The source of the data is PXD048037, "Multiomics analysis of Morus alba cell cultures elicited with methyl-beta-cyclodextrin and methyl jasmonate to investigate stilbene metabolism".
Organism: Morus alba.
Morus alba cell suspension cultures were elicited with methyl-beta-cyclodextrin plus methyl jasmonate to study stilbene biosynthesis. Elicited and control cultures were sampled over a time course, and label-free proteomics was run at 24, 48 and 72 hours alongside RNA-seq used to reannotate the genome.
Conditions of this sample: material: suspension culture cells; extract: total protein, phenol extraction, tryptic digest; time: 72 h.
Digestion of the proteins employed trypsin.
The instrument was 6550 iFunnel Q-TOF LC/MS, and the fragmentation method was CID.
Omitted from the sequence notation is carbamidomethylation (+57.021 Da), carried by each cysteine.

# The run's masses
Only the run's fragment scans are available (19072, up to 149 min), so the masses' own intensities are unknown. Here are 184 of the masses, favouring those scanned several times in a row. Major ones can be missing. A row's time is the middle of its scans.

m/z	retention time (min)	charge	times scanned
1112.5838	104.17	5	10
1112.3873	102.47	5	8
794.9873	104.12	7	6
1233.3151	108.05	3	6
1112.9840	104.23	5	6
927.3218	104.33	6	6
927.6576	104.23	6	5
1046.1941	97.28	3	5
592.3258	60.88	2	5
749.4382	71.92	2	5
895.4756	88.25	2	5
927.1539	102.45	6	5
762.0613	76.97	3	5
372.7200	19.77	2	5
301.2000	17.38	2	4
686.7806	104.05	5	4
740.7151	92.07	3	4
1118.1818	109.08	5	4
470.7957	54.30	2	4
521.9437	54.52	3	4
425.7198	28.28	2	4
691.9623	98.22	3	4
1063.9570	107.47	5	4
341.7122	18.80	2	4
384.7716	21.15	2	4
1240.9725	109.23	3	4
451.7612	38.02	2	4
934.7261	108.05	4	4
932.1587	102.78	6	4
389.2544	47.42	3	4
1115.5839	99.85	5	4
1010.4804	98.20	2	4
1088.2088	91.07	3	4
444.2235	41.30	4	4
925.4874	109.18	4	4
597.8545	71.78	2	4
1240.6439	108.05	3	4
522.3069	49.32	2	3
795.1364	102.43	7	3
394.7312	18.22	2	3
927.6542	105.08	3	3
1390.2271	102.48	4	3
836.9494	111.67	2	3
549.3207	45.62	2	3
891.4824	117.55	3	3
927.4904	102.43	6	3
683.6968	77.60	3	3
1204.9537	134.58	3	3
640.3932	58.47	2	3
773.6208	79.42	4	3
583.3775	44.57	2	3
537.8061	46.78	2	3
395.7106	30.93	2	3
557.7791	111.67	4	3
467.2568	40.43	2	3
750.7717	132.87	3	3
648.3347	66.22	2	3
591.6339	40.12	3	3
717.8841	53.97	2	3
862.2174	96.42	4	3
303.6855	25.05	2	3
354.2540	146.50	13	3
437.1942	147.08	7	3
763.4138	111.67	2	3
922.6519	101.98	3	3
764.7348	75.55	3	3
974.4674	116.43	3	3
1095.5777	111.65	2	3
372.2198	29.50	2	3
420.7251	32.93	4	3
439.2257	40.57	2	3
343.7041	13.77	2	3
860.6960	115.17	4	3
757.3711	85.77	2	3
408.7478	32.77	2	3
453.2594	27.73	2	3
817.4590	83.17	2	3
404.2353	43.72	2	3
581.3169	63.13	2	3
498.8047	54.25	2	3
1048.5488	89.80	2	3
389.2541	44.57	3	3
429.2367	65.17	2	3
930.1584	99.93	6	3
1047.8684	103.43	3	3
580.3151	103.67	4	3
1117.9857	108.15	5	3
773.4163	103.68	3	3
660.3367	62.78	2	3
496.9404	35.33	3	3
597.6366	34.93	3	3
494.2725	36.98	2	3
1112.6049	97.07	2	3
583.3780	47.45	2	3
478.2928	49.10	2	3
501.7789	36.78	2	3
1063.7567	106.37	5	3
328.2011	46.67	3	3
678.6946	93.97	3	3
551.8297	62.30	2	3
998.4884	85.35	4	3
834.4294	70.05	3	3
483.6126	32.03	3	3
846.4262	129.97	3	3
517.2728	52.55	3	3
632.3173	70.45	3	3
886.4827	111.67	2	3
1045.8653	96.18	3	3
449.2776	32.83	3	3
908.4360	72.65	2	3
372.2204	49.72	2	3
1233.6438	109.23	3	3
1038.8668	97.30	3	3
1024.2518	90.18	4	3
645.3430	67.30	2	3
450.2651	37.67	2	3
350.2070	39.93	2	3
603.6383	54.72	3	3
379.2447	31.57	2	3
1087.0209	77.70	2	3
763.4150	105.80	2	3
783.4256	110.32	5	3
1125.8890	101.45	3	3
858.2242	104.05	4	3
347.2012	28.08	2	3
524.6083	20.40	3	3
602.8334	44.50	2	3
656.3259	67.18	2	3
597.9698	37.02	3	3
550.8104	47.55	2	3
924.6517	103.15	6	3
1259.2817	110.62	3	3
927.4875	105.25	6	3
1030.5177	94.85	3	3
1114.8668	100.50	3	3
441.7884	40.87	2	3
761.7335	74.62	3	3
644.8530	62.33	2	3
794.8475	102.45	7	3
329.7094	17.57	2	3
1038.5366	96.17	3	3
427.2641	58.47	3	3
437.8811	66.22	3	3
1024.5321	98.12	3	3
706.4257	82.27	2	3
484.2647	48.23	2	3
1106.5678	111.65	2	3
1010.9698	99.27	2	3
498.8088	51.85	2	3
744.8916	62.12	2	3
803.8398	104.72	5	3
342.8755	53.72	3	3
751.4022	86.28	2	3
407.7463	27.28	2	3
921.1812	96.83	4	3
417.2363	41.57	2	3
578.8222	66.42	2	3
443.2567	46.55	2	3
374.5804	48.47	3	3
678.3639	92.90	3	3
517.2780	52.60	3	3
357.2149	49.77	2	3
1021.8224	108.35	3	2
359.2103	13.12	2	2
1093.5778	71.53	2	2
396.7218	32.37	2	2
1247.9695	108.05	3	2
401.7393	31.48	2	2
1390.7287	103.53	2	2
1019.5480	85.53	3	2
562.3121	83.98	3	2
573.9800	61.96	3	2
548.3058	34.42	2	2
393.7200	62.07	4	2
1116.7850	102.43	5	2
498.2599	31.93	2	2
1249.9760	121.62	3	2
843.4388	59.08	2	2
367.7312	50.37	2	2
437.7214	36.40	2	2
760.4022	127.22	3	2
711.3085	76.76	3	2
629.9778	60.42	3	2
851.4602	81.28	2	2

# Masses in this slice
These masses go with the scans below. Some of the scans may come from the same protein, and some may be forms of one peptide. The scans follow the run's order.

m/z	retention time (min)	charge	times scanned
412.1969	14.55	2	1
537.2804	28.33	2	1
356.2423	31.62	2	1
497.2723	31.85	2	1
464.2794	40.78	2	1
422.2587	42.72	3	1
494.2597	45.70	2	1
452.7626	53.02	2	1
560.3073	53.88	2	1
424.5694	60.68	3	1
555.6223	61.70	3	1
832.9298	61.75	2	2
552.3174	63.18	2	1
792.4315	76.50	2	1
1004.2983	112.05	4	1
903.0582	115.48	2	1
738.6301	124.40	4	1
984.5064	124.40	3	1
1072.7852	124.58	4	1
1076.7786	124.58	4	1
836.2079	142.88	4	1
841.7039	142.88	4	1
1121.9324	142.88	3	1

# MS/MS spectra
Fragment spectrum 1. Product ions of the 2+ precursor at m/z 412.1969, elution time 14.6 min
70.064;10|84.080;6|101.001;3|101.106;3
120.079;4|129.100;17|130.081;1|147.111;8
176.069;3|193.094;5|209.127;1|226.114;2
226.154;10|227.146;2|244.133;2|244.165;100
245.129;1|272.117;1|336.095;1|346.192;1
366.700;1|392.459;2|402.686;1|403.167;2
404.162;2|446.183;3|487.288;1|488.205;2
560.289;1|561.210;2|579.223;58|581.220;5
Ions assigned: no assignments
Best hit: unidentified

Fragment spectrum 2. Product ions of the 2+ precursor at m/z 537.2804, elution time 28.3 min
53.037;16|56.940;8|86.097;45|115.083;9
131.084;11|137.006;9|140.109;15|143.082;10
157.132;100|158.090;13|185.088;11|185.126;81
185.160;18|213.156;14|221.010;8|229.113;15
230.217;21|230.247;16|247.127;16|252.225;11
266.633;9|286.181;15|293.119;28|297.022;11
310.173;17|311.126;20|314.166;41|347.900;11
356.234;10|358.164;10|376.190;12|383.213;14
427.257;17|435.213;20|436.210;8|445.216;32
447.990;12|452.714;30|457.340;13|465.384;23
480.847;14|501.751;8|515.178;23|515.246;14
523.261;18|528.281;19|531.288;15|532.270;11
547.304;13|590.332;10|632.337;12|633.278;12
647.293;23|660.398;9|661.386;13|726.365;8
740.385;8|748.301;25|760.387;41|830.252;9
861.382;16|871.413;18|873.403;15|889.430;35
Ions assigned: 157.132 a2, 185.126 b2, 86.097 imm. L/I, 314.166 b3, 760.387 y7, 889.430 y8, 445.216 y8++, 647.293 y6, 435.213 y4, 528.281 parent-H2O++, 871.413 y8-H2O, 427.257 b4, 286.181 a3, 515.246 y5-NH3, 532.270 y5, 501.751 y9++, 436.210 y8-H2O++, 726.365 b7
Best hit: AIELDPSNSK
Assignment confidence: 99%
Alternatives: none in contention
Protein: Protein SGT1 homolog (L484_014214, W9S0A6, Morus notabilis)

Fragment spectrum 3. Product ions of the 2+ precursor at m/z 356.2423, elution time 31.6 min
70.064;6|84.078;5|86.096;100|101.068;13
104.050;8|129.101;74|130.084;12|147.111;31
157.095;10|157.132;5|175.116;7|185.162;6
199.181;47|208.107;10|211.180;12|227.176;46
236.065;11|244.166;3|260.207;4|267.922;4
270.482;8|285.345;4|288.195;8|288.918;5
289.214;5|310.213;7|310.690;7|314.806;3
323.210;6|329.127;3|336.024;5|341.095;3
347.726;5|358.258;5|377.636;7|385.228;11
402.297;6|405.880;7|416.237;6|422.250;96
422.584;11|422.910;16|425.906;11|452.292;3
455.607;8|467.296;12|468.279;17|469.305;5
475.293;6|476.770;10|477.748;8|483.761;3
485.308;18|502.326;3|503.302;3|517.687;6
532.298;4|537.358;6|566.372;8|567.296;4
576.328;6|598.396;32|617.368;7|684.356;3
Ions assigned: no assignments
Best hit: no reliable match

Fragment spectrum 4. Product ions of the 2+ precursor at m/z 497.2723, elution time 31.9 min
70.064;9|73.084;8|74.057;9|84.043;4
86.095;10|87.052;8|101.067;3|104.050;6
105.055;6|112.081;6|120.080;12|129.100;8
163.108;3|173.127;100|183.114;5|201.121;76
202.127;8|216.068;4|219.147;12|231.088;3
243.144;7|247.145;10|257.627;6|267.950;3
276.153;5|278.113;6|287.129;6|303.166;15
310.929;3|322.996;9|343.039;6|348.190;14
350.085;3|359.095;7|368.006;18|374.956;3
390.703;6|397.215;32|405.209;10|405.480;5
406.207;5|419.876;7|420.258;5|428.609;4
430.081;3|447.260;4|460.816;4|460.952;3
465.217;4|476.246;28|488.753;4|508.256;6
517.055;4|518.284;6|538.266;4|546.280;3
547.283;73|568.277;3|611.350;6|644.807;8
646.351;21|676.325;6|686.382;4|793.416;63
Ions assigned: 173.127 a2, 201.121 b2, 547.283 y5, 793.416 y7, 397.215 y7++, 476.246 y4, 646.351 y6, 348.190 b3, 120.080 imm. F, 219.147 VF-CO internal, 247.145 VF internal, 405.209 y3, 202.127 b2 iso1, 183.114 b2-H2O, 488.753 parent-NH3++, 447.260 b4
Best hit: TVFVAATER
Assignment confidence: 99%
Alternatives: none in contention
Protein: Proteasome subunit beta (L484_022430, W9QSD8, Morus notabilis)

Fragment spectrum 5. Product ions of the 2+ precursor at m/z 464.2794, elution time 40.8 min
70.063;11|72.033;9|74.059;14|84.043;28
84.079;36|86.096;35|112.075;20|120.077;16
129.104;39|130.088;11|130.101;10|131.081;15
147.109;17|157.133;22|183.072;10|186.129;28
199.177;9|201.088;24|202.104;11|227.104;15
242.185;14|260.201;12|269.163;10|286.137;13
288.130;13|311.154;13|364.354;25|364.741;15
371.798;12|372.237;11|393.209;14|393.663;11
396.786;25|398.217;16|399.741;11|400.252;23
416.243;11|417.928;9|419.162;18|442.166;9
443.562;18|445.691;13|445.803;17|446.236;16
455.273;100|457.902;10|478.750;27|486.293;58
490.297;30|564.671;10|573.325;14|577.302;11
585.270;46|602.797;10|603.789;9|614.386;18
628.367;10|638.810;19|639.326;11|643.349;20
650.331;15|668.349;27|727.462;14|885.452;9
Ions assigned: 455.273 parent-H2O++, 486.293 y4, 86.096 imm. L/I, 668.349 b6, 201.088 b2, 614.386 y5, 242.185 y2-H2O, 727.462 y6, 260.201 y2, 70.063 imm. P, 130.088 y1-NH3
Best hit: EALKPELK
Assignment confidence: 95%
Alternatives: none in contention
Protein: Malate dehydrogenase (L484_015952, W9QNR6, Morus notabilis)

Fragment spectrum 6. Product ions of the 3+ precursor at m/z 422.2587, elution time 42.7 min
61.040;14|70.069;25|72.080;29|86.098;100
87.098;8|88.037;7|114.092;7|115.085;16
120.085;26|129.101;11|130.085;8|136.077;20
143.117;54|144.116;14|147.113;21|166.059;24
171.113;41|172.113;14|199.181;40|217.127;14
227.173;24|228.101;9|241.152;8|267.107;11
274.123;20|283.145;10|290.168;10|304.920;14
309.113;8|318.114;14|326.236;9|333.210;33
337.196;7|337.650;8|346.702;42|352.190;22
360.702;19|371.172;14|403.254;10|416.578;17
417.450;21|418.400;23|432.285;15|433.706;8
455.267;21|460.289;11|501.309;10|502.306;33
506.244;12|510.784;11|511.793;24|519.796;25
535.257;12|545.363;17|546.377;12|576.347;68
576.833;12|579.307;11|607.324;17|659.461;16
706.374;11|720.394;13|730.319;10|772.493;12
Ions assigned: 86.098 imm. L/I, 576.347 y10++, 199.181 a2, 333.210 y3, 72.080 imm. V, 519.796 y9++, 227.173 b2, 352.190 b6-NH3++, 147.113 y1, 360.702 b6++, 545.363 y5, 416.578 parent-NH3+++, 607.324 b5, 432.285 y4, 720.394 b6, 772.493 y7, 129.101 y1-H2O, 510.784 y9-H2O++, 130.085 y1-NH3
Best hit: IIEHNILVVSK
Assignment confidence: 99%
Alternatives: none in contention
Protein: 26S proteasome non-ATPase regulatory subunit 12 (L484_006712, W9RCH0, Morus notabilis)

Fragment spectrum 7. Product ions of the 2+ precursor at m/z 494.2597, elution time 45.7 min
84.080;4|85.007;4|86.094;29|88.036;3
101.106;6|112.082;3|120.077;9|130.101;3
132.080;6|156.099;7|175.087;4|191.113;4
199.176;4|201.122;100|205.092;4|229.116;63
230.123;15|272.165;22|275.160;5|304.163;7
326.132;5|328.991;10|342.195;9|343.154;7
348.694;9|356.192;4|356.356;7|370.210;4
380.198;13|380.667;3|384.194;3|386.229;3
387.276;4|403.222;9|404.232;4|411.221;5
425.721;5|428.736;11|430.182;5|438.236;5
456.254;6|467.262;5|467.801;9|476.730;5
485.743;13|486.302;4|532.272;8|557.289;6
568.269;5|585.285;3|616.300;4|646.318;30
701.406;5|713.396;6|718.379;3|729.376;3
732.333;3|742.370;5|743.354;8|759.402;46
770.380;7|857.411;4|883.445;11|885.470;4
Ions assigned: 201.122 a2, 229.116 b2, 759.402 y6, 646.318 y5, 86.094 imm. L/I, 380.198 y6++, 485.743 parent-NH3++, 403.222 y3, 532.272 y4, 304.163 y2, 456.254 b4, 557.289 a5, 438.236 b4-H2O, 742.370 y6-NH3, 568.269 b5-NH3, 585.285 b5
Best hit: DLLNEVER
Assignment confidence: 99%
Alternatives: none in contention
Protein: T-complex protein 1 subunit gamma (L484_020407, W9RFH2, Morus notabilis)

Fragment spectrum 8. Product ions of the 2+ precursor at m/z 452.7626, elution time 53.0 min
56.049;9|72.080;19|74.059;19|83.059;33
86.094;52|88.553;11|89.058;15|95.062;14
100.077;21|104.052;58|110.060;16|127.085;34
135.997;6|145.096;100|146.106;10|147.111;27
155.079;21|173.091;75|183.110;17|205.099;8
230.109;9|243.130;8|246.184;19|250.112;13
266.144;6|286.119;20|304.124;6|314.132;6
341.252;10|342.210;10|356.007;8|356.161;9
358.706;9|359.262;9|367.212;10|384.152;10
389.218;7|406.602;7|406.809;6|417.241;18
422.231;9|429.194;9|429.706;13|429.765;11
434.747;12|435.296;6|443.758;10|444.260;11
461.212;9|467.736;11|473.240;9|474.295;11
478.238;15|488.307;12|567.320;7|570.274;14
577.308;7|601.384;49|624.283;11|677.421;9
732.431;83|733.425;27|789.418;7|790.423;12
Ions assigned: 145.096 a2, 732.431 y6, 173.091 b2, 104.052 imm. M, 86.094 imm. L/I, 601.384 y5, 147.111 y1, 155.079 b2-H2O, 286.119 b3-H2O, 74.059 imm. T, 72.080 imm. V, 246.184 y2, 417.241 y7++, 488.307 y4, 444.260 parent-H2O++ iso1, 443.758 parent-H2O++, 341.252 y3-H2O, 359.262 y3
Best hit: ATMLELVK
Assignment confidence: 99%
Alternatives: none in contention
Protein: T-complex protein 1 subunit gamma (L484_020407, W9RFH2, Morus notabilis)

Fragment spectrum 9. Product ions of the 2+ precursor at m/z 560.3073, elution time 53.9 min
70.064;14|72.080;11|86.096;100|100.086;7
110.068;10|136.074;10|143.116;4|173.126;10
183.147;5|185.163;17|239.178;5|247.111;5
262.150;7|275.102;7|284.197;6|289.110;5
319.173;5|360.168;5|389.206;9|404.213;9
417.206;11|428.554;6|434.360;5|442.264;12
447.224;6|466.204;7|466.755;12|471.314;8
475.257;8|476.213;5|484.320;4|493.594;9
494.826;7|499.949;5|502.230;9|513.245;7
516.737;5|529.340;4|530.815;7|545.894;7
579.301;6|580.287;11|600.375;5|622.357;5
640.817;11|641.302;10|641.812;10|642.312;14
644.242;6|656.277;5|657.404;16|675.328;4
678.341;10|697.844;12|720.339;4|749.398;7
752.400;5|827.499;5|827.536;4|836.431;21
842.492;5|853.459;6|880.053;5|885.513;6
Ions assigned: 86.096 imm. L/I, 836.431 y8, 466.755 y9-NH3++, 442.264 b5, 72.080 imm. V, 475.257 y9++, 749.398 y7, 466.204 y4, 262.150 y2, 885.513 y9-CH4SO, 284.197 b3, 579.301 y5, 319.173 y3, 143.116 a2
Best hit: LGLSAVIM(+15.99)GSR
Assignment confidence: 90%
Alternatives: none in contention
Protein: UspA domain-containing protein (L484_000044, W9SF43, Morus notabilis)

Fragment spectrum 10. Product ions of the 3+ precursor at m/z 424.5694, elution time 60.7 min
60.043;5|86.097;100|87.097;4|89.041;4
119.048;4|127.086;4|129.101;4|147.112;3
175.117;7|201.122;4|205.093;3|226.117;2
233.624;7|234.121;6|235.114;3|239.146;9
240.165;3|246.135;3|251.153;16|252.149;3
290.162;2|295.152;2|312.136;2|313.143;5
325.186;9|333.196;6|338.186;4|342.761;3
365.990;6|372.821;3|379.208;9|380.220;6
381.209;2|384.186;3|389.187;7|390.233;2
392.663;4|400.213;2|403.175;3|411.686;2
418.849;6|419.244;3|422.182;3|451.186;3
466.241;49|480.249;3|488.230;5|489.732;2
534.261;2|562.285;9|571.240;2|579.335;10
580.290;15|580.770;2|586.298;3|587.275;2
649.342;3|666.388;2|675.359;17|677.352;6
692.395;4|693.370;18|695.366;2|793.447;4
Ions assigned: 86.097 imm. L/I, 466.241 y4, 693.370 b6, 675.359 b6-H2O, 251.153 b2, 580.290 b5, 579.335 y5, 562.285 b5-H2O, 379.208 y3, 175.117 y1, 233.624 y4++, 60.043 imm. S, 338.186 b6-H2O++, 201.122 IS internal, 793.447 y7, 290.162 y5++
Best hit: IHPMTIISGFR
Assignment confidence: 99%
Alternatives: none in contention
Protein: CCT-beta (L484_011662, W9S424, Morus notabilis)

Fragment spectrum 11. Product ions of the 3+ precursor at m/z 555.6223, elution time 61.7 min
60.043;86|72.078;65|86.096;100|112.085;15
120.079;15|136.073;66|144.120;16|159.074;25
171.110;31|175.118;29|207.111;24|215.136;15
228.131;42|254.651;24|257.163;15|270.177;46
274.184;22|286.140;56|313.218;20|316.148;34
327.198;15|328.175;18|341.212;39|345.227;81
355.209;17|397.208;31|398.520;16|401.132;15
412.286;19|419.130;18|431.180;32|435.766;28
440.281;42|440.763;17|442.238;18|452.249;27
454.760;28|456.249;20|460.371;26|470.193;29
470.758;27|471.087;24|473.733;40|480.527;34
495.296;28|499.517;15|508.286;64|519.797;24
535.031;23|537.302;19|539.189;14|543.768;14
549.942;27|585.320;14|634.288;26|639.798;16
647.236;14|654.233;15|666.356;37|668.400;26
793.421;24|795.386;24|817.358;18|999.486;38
Ions assigned: 86.096 imm. L/I, 60.043 imm. S, 345.227 y3, 136.073 imm. Y, 72.078 imm. V, 508.286 y4, 270.177 b3, 440.281 b5, 228.131 GVA internal, 341.212 b4, 999.486 b10, 666.356 y6, 316.148 DLS internal, 171.110 b2, 175.118 y1, 549.942 parent-NH3+++, 668.400 b7, 159.074 SA internal, 254.651 y4++, 795.386 y7, 274.184 y2, 313.218 a4, 537.302 b6-H2O, 412.286 a5, 112.085 imm. R-NH3, 257.163 y2-NH3, 327.198 GVAV internal
Best hit: IGVAVDLSDESAYAVR
Assignment confidence: 99%
Alternatives: none in contention
Protein: UspA domain-containing protein (L484_000044, W9SF43, Morus notabilis)

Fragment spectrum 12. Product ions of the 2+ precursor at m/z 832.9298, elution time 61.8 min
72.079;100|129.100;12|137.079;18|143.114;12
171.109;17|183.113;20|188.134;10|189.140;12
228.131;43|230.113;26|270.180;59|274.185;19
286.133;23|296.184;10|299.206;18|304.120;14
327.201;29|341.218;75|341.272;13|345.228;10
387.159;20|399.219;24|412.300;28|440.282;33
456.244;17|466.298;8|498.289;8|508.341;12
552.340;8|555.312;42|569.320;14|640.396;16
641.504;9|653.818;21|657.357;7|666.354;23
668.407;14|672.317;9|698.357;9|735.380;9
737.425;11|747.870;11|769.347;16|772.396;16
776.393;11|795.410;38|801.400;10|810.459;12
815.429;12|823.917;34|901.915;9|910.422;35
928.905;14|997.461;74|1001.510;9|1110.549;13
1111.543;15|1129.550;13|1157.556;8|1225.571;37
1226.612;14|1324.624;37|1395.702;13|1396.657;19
The same neutral mass as scan 11, in a different charge state and at about the same time. Shared peaks include that scan's b3, b4, b5, b7, y2, y3 and y6.
Ions assigned: 72.079 imm. V, 341.218 b4, 997.461 y9, 270.180 b3, 555.312 b6, 795.410 y7, 1225.571 y11, 1324.624 y12, 910.422 y8, 823.917 parent-H2O++, 440.282 b5, 327.201 GVAV internal, 666.354 y6, 653.818 y12-H2O++, 274.185 y2, 1111.543 y10 iso1, 668.407 b7, 1395.702 y13, 1110.549 y10, 737.425 b8-H2O, 747.870 y14++, 776.393 y15++, 345.228 y3, 1157.556 b12
Best hit: IGVAVDLSDESAYAVR
Assignment confidence: 99%
Alternatives: none in contention
Protein: UspA domain-containing protein (L484_000044, W9SF43, Morus notabilis)

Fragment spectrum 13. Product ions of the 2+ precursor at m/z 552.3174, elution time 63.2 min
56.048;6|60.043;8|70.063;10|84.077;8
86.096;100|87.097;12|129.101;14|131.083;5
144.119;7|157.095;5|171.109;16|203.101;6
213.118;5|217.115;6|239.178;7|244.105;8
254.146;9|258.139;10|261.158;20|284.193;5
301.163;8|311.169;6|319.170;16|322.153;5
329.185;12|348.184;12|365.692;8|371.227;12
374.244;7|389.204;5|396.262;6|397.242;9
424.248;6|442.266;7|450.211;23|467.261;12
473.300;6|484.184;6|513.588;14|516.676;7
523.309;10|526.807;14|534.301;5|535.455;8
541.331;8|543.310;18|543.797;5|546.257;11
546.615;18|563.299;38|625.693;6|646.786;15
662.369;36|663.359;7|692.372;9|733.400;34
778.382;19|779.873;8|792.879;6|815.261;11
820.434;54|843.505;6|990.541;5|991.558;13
Against scan 9, this peptide measures about 15.98 Da lighter. The peaks in common include that scan's b3, b5 and y3. Moved by the same mass, divided by the ion's charge: that scan's y8 to 820.434, y9++ to 467.261.
Ions assigned: 86.096 imm. L/I, 820.434 y8, 563.299 y5, 662.369 y6, 733.400 y7, 450.211 y4, 543.310 parent-H2O++, 319.170 y3, 371.227 b4, 467.261 y9++, 541.331 b6, 60.043 imm. S, 301.163 y3-H2O, 442.266 b5, 424.248 b5-H2O, 990.541 y10, 543.797 parent-NH3++, 284.193 b3
Best hit: LGLSAVIMGSR
Assignment confidence: 99%
Alternatives: none in contention
Protein: UspA domain-containing protein (L484_000044, W9SF43, Morus notabilis)

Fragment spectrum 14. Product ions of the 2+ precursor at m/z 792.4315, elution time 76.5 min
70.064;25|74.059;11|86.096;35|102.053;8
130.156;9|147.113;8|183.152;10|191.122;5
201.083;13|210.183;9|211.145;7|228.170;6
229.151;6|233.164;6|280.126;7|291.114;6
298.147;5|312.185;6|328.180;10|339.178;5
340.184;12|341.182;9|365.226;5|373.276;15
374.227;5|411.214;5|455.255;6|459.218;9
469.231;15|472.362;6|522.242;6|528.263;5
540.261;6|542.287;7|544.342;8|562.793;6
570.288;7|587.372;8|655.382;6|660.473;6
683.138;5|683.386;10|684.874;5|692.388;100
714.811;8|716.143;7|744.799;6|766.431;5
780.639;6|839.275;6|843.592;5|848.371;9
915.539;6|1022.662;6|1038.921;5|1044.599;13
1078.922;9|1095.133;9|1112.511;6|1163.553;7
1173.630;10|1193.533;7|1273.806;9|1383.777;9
Ions assigned: 692.388 y12++, 86.096 imm. L/I, 70.064 imm. P, 373.276 y3, 201.083 b2, 1044.599 y9, 340.184 PLE internal, 74.059 imm. T, 1173.630 y10, 683.386 y12-H2O++, 1383.777 y12, 102.053 a1, 587.372 y5, 147.113 y1, 280.126 b3-H2O, 211.145 PL internal, 1112.511 b10, 540.261 b5, 915.539 y8
Best hit: EAPLEETNLDVLLK
Assignment confidence: 99%
Alternatives: none in contention
Protein: VWFA domain-containing protein (L484_023908, W9R5A0, Morus notabilis)

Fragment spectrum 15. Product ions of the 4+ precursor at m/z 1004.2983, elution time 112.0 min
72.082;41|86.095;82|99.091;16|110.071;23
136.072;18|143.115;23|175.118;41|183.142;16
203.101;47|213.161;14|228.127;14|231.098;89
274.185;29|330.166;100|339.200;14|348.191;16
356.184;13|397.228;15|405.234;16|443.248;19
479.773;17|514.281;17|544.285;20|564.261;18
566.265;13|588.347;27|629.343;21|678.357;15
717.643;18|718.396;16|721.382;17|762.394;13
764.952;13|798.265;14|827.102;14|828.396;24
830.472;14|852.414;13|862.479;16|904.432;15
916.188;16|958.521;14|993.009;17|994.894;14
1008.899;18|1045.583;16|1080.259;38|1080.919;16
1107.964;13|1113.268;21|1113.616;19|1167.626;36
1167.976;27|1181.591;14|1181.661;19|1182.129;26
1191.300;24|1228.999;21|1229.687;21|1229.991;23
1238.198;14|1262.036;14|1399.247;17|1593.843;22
Ions assigned: 330.166 b3, 231.098 b2, 86.095 imm. L/I, 203.101 a2, 72.082 imm. V, 175.118 y1, 1080.259 y29+++, 1167.626 y31+++, 274.185 y2, 588.347 y5, 1191.300 y32+++, 110.071 imm. H, 1228.999 y33+++, 1113.268 y30+++, 1229.687 y22-NH3++, 544.285 y9++, 443.248 b4, 514.281 b5, 1399.247 b26-NH3++, 479.773 y8++, 348.191 LAY internal, 958.521 y8, 1238.198 y22++, 1262.036 y34+++, 830.472 y7, 213.161 VL internal
Best hit: TEVLAYVSQVHNVVLPLGLVDHDTLTLEQIESNIVR
Assignment confidence: 90%
Alternatives: none in contention
Protein: chorismate synthase (L484_013413, W9RAG6, Morus notabilis)

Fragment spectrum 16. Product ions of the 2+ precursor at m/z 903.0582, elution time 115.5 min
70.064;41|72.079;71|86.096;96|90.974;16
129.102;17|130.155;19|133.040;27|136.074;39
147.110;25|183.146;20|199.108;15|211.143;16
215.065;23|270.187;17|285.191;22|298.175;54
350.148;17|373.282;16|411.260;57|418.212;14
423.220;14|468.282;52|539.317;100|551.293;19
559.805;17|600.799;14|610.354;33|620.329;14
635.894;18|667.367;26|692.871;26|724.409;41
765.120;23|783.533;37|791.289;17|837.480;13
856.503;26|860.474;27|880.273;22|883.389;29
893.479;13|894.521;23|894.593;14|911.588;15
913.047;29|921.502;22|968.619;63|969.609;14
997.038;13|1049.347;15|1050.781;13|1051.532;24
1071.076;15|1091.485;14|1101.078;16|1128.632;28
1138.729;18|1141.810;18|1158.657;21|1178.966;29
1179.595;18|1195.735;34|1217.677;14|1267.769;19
Ions assigned: 539.317 b6, 86.096 imm. L/I, 72.079 imm. V, 968.619 y9, 411.260 b4, 298.175 b3, 468.282 b5, 70.064 imm. P, 724.409 b9, 783.533 y7, 1195.735 y12, 610.354 b7, 667.367 b8, 147.110 y1, 894.521 b11, 1138.729 y11, 129.102 y1-H2O, 211.143 PL internal, 373.282 y3, 199.108 b2, 911.588 y8, 837.480 b10
Best hit: (+27.99)-VAVLGAAGGIGQPLSLLIK
Assignment confidence: 90%
Alternatives: none in contention
Protein: Malate dehydrogenase (L484_015952, W9QNR6, Morus notabilis)

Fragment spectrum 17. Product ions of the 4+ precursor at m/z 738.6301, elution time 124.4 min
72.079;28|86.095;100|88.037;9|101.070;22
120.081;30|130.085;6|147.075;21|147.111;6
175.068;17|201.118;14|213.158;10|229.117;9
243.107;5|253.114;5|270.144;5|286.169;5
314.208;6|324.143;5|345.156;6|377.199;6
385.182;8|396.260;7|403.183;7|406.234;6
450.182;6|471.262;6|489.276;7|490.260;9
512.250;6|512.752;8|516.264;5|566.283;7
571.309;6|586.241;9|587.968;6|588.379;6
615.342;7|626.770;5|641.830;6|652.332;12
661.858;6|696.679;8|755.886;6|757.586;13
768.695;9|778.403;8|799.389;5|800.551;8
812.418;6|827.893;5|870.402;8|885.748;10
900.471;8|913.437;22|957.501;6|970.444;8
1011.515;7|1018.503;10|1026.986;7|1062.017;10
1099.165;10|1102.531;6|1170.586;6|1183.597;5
Ions assigned: 86.095 imm. L/I, 120.081 imm. F, 72.079 imm. V, 101.070 imm. Q, 913.437 y7, 147.075 a2, 175.068 b2, 652.332 y5, 1062.017 y17++, 213.158 LV internal, 586.241 HWFD internal, 229.117 LD internal, 870.402 y13++, 489.276 y4, 403.183 b4, 615.342 b6, 1011.515 b18-NH3++, 147.111 y1, 471.262 y4-H2O, 130.085 y1-NH3, 314.208 LVT internal, 512.250 y8-H2O++, 324.143 HW internal, 516.264 b5, 270.144 b3-H2O, 799.389 y6, 243.107 QN internal
Best hit: SSLDLVTIAQALHWFDLQNFYDQVK
Assignment confidence: 90%
Alternatives: none in contention
Protein: Putative methyltransferase (L484_005230, W9R8K0, Morus notabilis)

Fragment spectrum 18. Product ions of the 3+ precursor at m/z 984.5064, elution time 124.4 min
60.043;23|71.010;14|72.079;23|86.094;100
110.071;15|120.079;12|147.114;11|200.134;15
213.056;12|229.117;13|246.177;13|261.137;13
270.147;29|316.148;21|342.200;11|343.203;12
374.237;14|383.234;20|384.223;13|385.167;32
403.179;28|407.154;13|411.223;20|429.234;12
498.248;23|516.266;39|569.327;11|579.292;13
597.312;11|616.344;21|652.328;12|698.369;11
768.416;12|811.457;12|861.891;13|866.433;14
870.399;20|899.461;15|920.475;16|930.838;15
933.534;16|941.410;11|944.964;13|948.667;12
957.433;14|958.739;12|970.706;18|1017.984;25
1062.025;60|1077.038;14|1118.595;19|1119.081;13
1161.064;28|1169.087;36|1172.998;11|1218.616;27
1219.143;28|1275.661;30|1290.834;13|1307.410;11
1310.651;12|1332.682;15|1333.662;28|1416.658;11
The same neutral mass as scan 17, in a different charge state and at about the same time. Shared peaks include scan 17's b4, b5, y1, y5, y13++ and y17++.
Ions assigned: 86.094 imm. L/I, 1062.025 y17++, 516.266 b5, 1169.087 y19++, 385.167 b4-H2O, 270.147 b3-H2O, 403.179 b4, 1218.616 y20++, 1017.984 y16-NH3++, 72.079 imm. V, 498.248 b5-H2O, 60.043 imm. S, 316.148 SLD internal, 870.399 y13++, 110.071 imm. H, 1332.682 y22++, 899.461 b16++, 374.237 y3, 1077.038 b19++, 407.154 YDQ internal, 861.891 y13-NH3++, 246.177 y2, 229.117 LD internal, 384.223 IAQA internal, 652.328 y5, 429.234 SLDL internal, 768.416 b14++, 811.457 b8-H2O, 120.079 imm. F, 342.200 LDL internal, 1416.658 y11, 147.114 y1, 698.369 b7-H2O
Best hit: SSLDLVTIAQALHWFDLQNFYDQVK
Assignment confidence: 99%
Alternatives: none in contention
Protein: Putative methyltransferase (L484_005230, W9R8K0, Morus notabilis)

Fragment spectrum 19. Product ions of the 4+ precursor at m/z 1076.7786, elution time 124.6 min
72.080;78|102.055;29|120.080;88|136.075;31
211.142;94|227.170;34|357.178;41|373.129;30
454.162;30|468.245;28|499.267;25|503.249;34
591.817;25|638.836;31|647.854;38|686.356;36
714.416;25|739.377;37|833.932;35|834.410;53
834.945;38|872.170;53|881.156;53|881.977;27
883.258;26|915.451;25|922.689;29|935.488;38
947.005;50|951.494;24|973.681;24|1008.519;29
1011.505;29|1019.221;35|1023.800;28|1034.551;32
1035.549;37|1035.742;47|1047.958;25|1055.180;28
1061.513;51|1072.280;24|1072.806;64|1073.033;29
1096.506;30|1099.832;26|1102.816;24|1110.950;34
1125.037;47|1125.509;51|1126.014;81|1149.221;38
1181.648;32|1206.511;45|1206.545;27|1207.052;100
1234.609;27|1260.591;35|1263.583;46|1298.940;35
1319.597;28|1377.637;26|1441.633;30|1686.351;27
Ions assigned: 120.080 imm. F, 72.080 imm. V, 947.005 b17++, 357.178 LEN internal, 647.854 b12++, 935.488 b9, 1035.549 b10 iso1, 739.377 b7, 833.932 b15++, 1181.648 b11, 1034.551 b10, 136.075 imm. Y, 1096.506 y20++, 102.055 imm. E, 1008.519 y9, 468.245 b9++, 1206.545 y22++, 1072.280 parent-H2O++++
Best hit: AAIRDPDPVVFLENELLYGESFPVSAEALDSSFCLPIGK with a potassium ion in place of a proton (+37.956 Da) (unlocalised)
Assignment confidence: 40%
Alternatives: none in contention
Protein: Pyruvate dehydrogenase E1 component subunit beta (L484_017496, W9QLC8, Morus notabilis), if the peptide is right

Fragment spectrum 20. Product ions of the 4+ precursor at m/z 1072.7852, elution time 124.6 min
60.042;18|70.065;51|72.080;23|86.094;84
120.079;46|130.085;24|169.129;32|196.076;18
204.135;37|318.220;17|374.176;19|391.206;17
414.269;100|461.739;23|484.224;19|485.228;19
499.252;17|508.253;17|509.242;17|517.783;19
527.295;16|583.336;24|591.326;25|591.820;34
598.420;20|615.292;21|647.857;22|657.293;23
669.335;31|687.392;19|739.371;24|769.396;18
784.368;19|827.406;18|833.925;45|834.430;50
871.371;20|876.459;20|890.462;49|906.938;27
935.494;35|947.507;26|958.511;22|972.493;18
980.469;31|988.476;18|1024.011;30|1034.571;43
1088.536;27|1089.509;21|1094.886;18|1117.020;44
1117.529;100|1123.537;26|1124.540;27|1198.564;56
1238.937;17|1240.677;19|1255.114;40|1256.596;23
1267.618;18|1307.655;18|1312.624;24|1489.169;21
Ions assigned: 414.269 y4, 1117.529 y21++ iso1, 86.094 imm. L/I, 1198.564 y22++, 70.065 imm. P, 834.430 b15++ iso1, 890.462 b16++, 120.079 imm. F, 833.925 b15++, 1117.020 y21++, 1034.571 b10, 1255.114 y23++, 204.135 y2, 935.494 b9, 980.469 y18++, 1024.011 y19++, 1088.536 y20++, 1124.540 y10 iso1, 906.938 y17++, 1123.537 y10, 591.326 b11++, 130.085 y1-NH3, 739.371 b7, 72.080 imm. V, 647.857 b12++, 1489.169 y27-NH3++, 687.392 y6, 517.783 b10++, 769.396 b14++, 1307.655 y12, 527.295 b5
Best hit: AAIRDPDPVVFLENELLYGESFPVSAEALDSSFCLPIGK with a sodium ion in place of a proton (+21.982 Da) (unlocalised)
Assignment confidence: 90%
Alternatives: none in contention
Protein: Pyruvate dehydrogenase E1 component subunit beta (L484_017496, W9QLC8, Morus notabilis)

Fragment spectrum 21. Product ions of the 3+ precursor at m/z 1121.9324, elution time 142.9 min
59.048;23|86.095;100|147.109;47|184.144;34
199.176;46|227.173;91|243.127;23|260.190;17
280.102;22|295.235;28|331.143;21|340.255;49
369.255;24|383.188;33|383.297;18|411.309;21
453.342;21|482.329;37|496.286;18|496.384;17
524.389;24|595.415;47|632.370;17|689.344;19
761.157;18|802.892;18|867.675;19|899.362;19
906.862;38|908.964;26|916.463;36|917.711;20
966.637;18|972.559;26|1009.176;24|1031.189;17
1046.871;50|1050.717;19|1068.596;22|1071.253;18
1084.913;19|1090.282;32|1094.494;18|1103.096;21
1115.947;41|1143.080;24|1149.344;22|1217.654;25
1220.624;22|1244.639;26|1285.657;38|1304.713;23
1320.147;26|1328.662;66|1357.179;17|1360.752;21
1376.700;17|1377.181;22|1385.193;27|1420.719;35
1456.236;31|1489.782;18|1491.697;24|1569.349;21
Ions assigned: 86.095 imm. L/I, 227.173 b2, 1328.662 y24++, 340.255 b3, 595.415 b6, 1115.947 parent-H2O+++, 916.463 y16++, 1420.719 y26++, 1456.236 y27++, 1385.193 y25++, 1320.147 y24-NH3++, 524.389 b5, 1491.697 y13, 453.342 b4, 802.892 y14++, 632.370 y6, 1376.700 y12, 496.384 a5
Best hit: ILLLAALSEGTTVLDNLLDSEDIHYMLGALK with a sodium ion in place of a proton (+21.982 Da); the site is not settled
Assignment confidence: 40%
Alternatives: none in contention
Protein: 3-phosphoshikimate 1-carboxyvinyltransferase (L484_025581, W9RXC5, Morus notabilis), if the peptide is right

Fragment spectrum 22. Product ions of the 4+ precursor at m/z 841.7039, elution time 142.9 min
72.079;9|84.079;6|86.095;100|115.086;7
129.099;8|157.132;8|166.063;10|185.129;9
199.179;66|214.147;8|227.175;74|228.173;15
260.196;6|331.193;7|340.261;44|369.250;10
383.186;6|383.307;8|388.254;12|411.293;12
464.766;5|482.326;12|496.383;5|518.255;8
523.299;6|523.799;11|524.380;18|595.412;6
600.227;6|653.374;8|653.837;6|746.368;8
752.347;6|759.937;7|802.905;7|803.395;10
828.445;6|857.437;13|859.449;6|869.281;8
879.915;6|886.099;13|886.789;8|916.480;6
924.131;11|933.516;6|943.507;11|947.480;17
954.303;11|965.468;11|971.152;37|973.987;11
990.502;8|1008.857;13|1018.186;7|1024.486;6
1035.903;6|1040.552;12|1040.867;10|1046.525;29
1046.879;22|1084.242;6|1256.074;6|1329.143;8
Ions assigned: 86.095 imm. L/I, 227.175 b2, 199.179 a2, 340.261 b3, 971.152 y27+++, 1046.525 y29+++, 524.380 b5, 947.480 y26+++, 886.099 y24+++, 1008.857 y28+++, 388.254 y4, 965.468 y17-NH3++, 973.987 y17++, 369.250 LLAA internal, 185.129 LA internal, 72.079 imm. V, 157.132 LA-CO internal, 746.368 y13++, 802.905 y14++, 1084.242 y30+++, 859.449 y15++, 595.412 b6, 523.299 y9++, 916.480 y16++, 260.196 y2, 496.383 a5
Best hit: ILLLAALSEGTTVLDNLLDSEDIHYMLGALK + a sodium ion in place of a proton (+21.982 Da) (site open)
Assignment confidence: 90%
Alternatives: none in contention
Protein: 3-phosphoshikimate 1-carboxyvinyltransferase (L484_025581, W9RXC5, Morus notabilis)

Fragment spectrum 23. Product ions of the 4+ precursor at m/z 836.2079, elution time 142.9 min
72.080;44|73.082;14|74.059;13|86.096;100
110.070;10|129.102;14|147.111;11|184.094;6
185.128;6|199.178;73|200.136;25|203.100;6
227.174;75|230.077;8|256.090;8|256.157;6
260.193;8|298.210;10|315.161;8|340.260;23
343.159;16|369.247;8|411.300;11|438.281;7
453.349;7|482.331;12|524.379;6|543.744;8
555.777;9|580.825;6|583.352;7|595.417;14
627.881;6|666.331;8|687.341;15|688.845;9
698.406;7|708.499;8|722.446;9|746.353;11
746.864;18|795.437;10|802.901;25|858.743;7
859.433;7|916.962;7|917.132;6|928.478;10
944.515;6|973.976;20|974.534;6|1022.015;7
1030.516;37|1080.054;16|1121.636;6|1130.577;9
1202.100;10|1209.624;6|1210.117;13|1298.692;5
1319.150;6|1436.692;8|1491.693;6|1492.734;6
Against scan 22, this peptide measures about 21.98 Da lighter. Recurring here: scan 22's b3, b5, b6, y2, y13++, y14++, y15++ and y17++.
Ions assigned: 86.096 imm. L/I, 227.174 b2, 199.178 a2, 72.080 imm. V, 1030.516 y18++, 802.901 y14++, 340.260 b3, 973.976 y17++, 343.159 LDN internal, 1080.054 y19++, 687.341 y18+++, 595.417 b6, 129.102 y1-H2O, 74.059 y1++, 1210.117 y22++ iso1, 147.111 y1, 746.353 y13++, 795.437 y7, 298.210 LLA internal, 110.070 imm. H, 688.845 y12++, 1130.577 y20++, 230.077 DN internal, 369.247 LLAA internal, 260.193 y2, 1436.692 y27-NH3++, 708.499 b7, 453.349 b4, 859.433 y15++, 1022.015 y18-NH3++, 203.100 TT internal, 524.379 b5, 1491.693 y13, 1209.624 y22++, 185.128 LA internal
Best hit: ILLLAALSEGTTVLDNLLDSEDIHYMLGALK
Assignment confidence: 99%
Alternatives: none in contention
Protein: 3-phosphoshikimate 1-carboxyvinyltransferase (L484_025581, W9RXC5, Morus notabilis)

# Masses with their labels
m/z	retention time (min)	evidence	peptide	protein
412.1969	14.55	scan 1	unknown	-
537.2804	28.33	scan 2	AIELDPSNSK	Protein SGT1 homolog (W9S0A6)
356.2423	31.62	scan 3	unknown	-
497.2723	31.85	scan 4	TVFVAATER	Proteasome subunit beta (W9QSD8)
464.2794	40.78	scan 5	EALKPELK	Malate dehydrogenase (W9QNR6)
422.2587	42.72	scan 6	IIEHNILVVSK	26S proteasome non-ATPase regulatory subunit 12 (W9RCH0)
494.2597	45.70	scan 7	DLLNEVER	T-complex protein 1 subunit gamma (W9RFH2)
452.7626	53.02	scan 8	ATMLELVK	T-complex protein 1 subunit gamma (W9RFH2)
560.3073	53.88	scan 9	LGLSAVIM(+15.99)GSR	UspA domain-containing protein (W9SF43)
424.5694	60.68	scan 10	IHPMTIISGFR	CCT-beta (W9S424)
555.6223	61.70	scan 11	IGVAVDLSDESAYAVR	UspA domain-containing protein (W9SF43)
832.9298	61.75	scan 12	IGVAVDLSDESAYAVR	UspA domain-containing protein (W9SF43)
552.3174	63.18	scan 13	LGLSAVIMGSR	UspA domain-containing protein (W9SF43)
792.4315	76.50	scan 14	EAPLEETNLDVLLK	VWFA domain-containing protein (W9R5A0)
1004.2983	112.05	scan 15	TEVLAYVSQVHNVVLPLGLVDHDTLTLEQIESNIVR	chorismate synthase (W9RAG6)
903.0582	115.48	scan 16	(+27.99)-VAVLGAAGGIGQPLSLLIK	Malate dehydrogenase (W9QNR6)
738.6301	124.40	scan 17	SSLDLVTIAQALHWFDLQNFYDQVK	Putative methyltransferase (W9R8K0)
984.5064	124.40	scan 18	SSLDLVTIAQALHWFDLQNFYDQVK	Putative methyltransferase (W9R8K0)
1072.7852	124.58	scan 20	AAIRDPDPVVFLENELLYGESFPVSAEALDSSFCLPIGK, carrying a sodium ion in place of a proton (+21.982 Da) at an undetermined site	Pyruvate dehydrogenase E1 component subunit beta (W9QLC8)
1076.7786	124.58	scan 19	AAIRDPDPVVFLENELLYGESFPVSAEALDSSFCLPIGK with a potassium ion in place of a proton (+37.956 Da) (unlocalised) (only a guess)	Pyruvate dehydrogenase E1 component subunit beta (W9QLC8), if the peptide is right
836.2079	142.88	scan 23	ILLLAALSEGTTVLDNLLDSEDIHYMLGALK	3-phosphoshikimate 1-carboxyvinyltransferase (W9RXC5)
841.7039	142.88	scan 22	ILLLAALSEGTTVLDNLLDSEDIHYMLGALK plus a sodium ion in place of a proton (+21.982 Da), site not determined	3-phosphoshikimate 1-carboxyvinyltransferase (W9RXC5)
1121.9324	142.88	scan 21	ILLLAALSEGTTVLDNLLDSEDIHYMLGALK plus a sodium ion in place of a proton (+21.982 Da), site not determined (only a guess)	3-phosphoshikimate 1-carboxyvinyltransferase (W9RXC5), if the peptide is right

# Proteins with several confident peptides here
- Scans 5 and 16: 2 peptides of Malate dehydrogenase (L484_015952, W9QNR6, Morus notabilis). These scans cover residues 80-98 and 372-379 of its 396 residues.
- Scans 7 and 8: 2 peptides of T-complex protein 1 subunit gamma (L484_020407, W9RFH2, Morus notabilis). These scans cover residues 954-961 and 1188-1195 of its 1362 residues.
- Scans 9, 11, 12 and 13: 2 peptides of UspA domain-containing protein (L484_000044, W9SF43, Morus notabilis). These scans cover residues 57-72 and 179-189 of its 285 residues.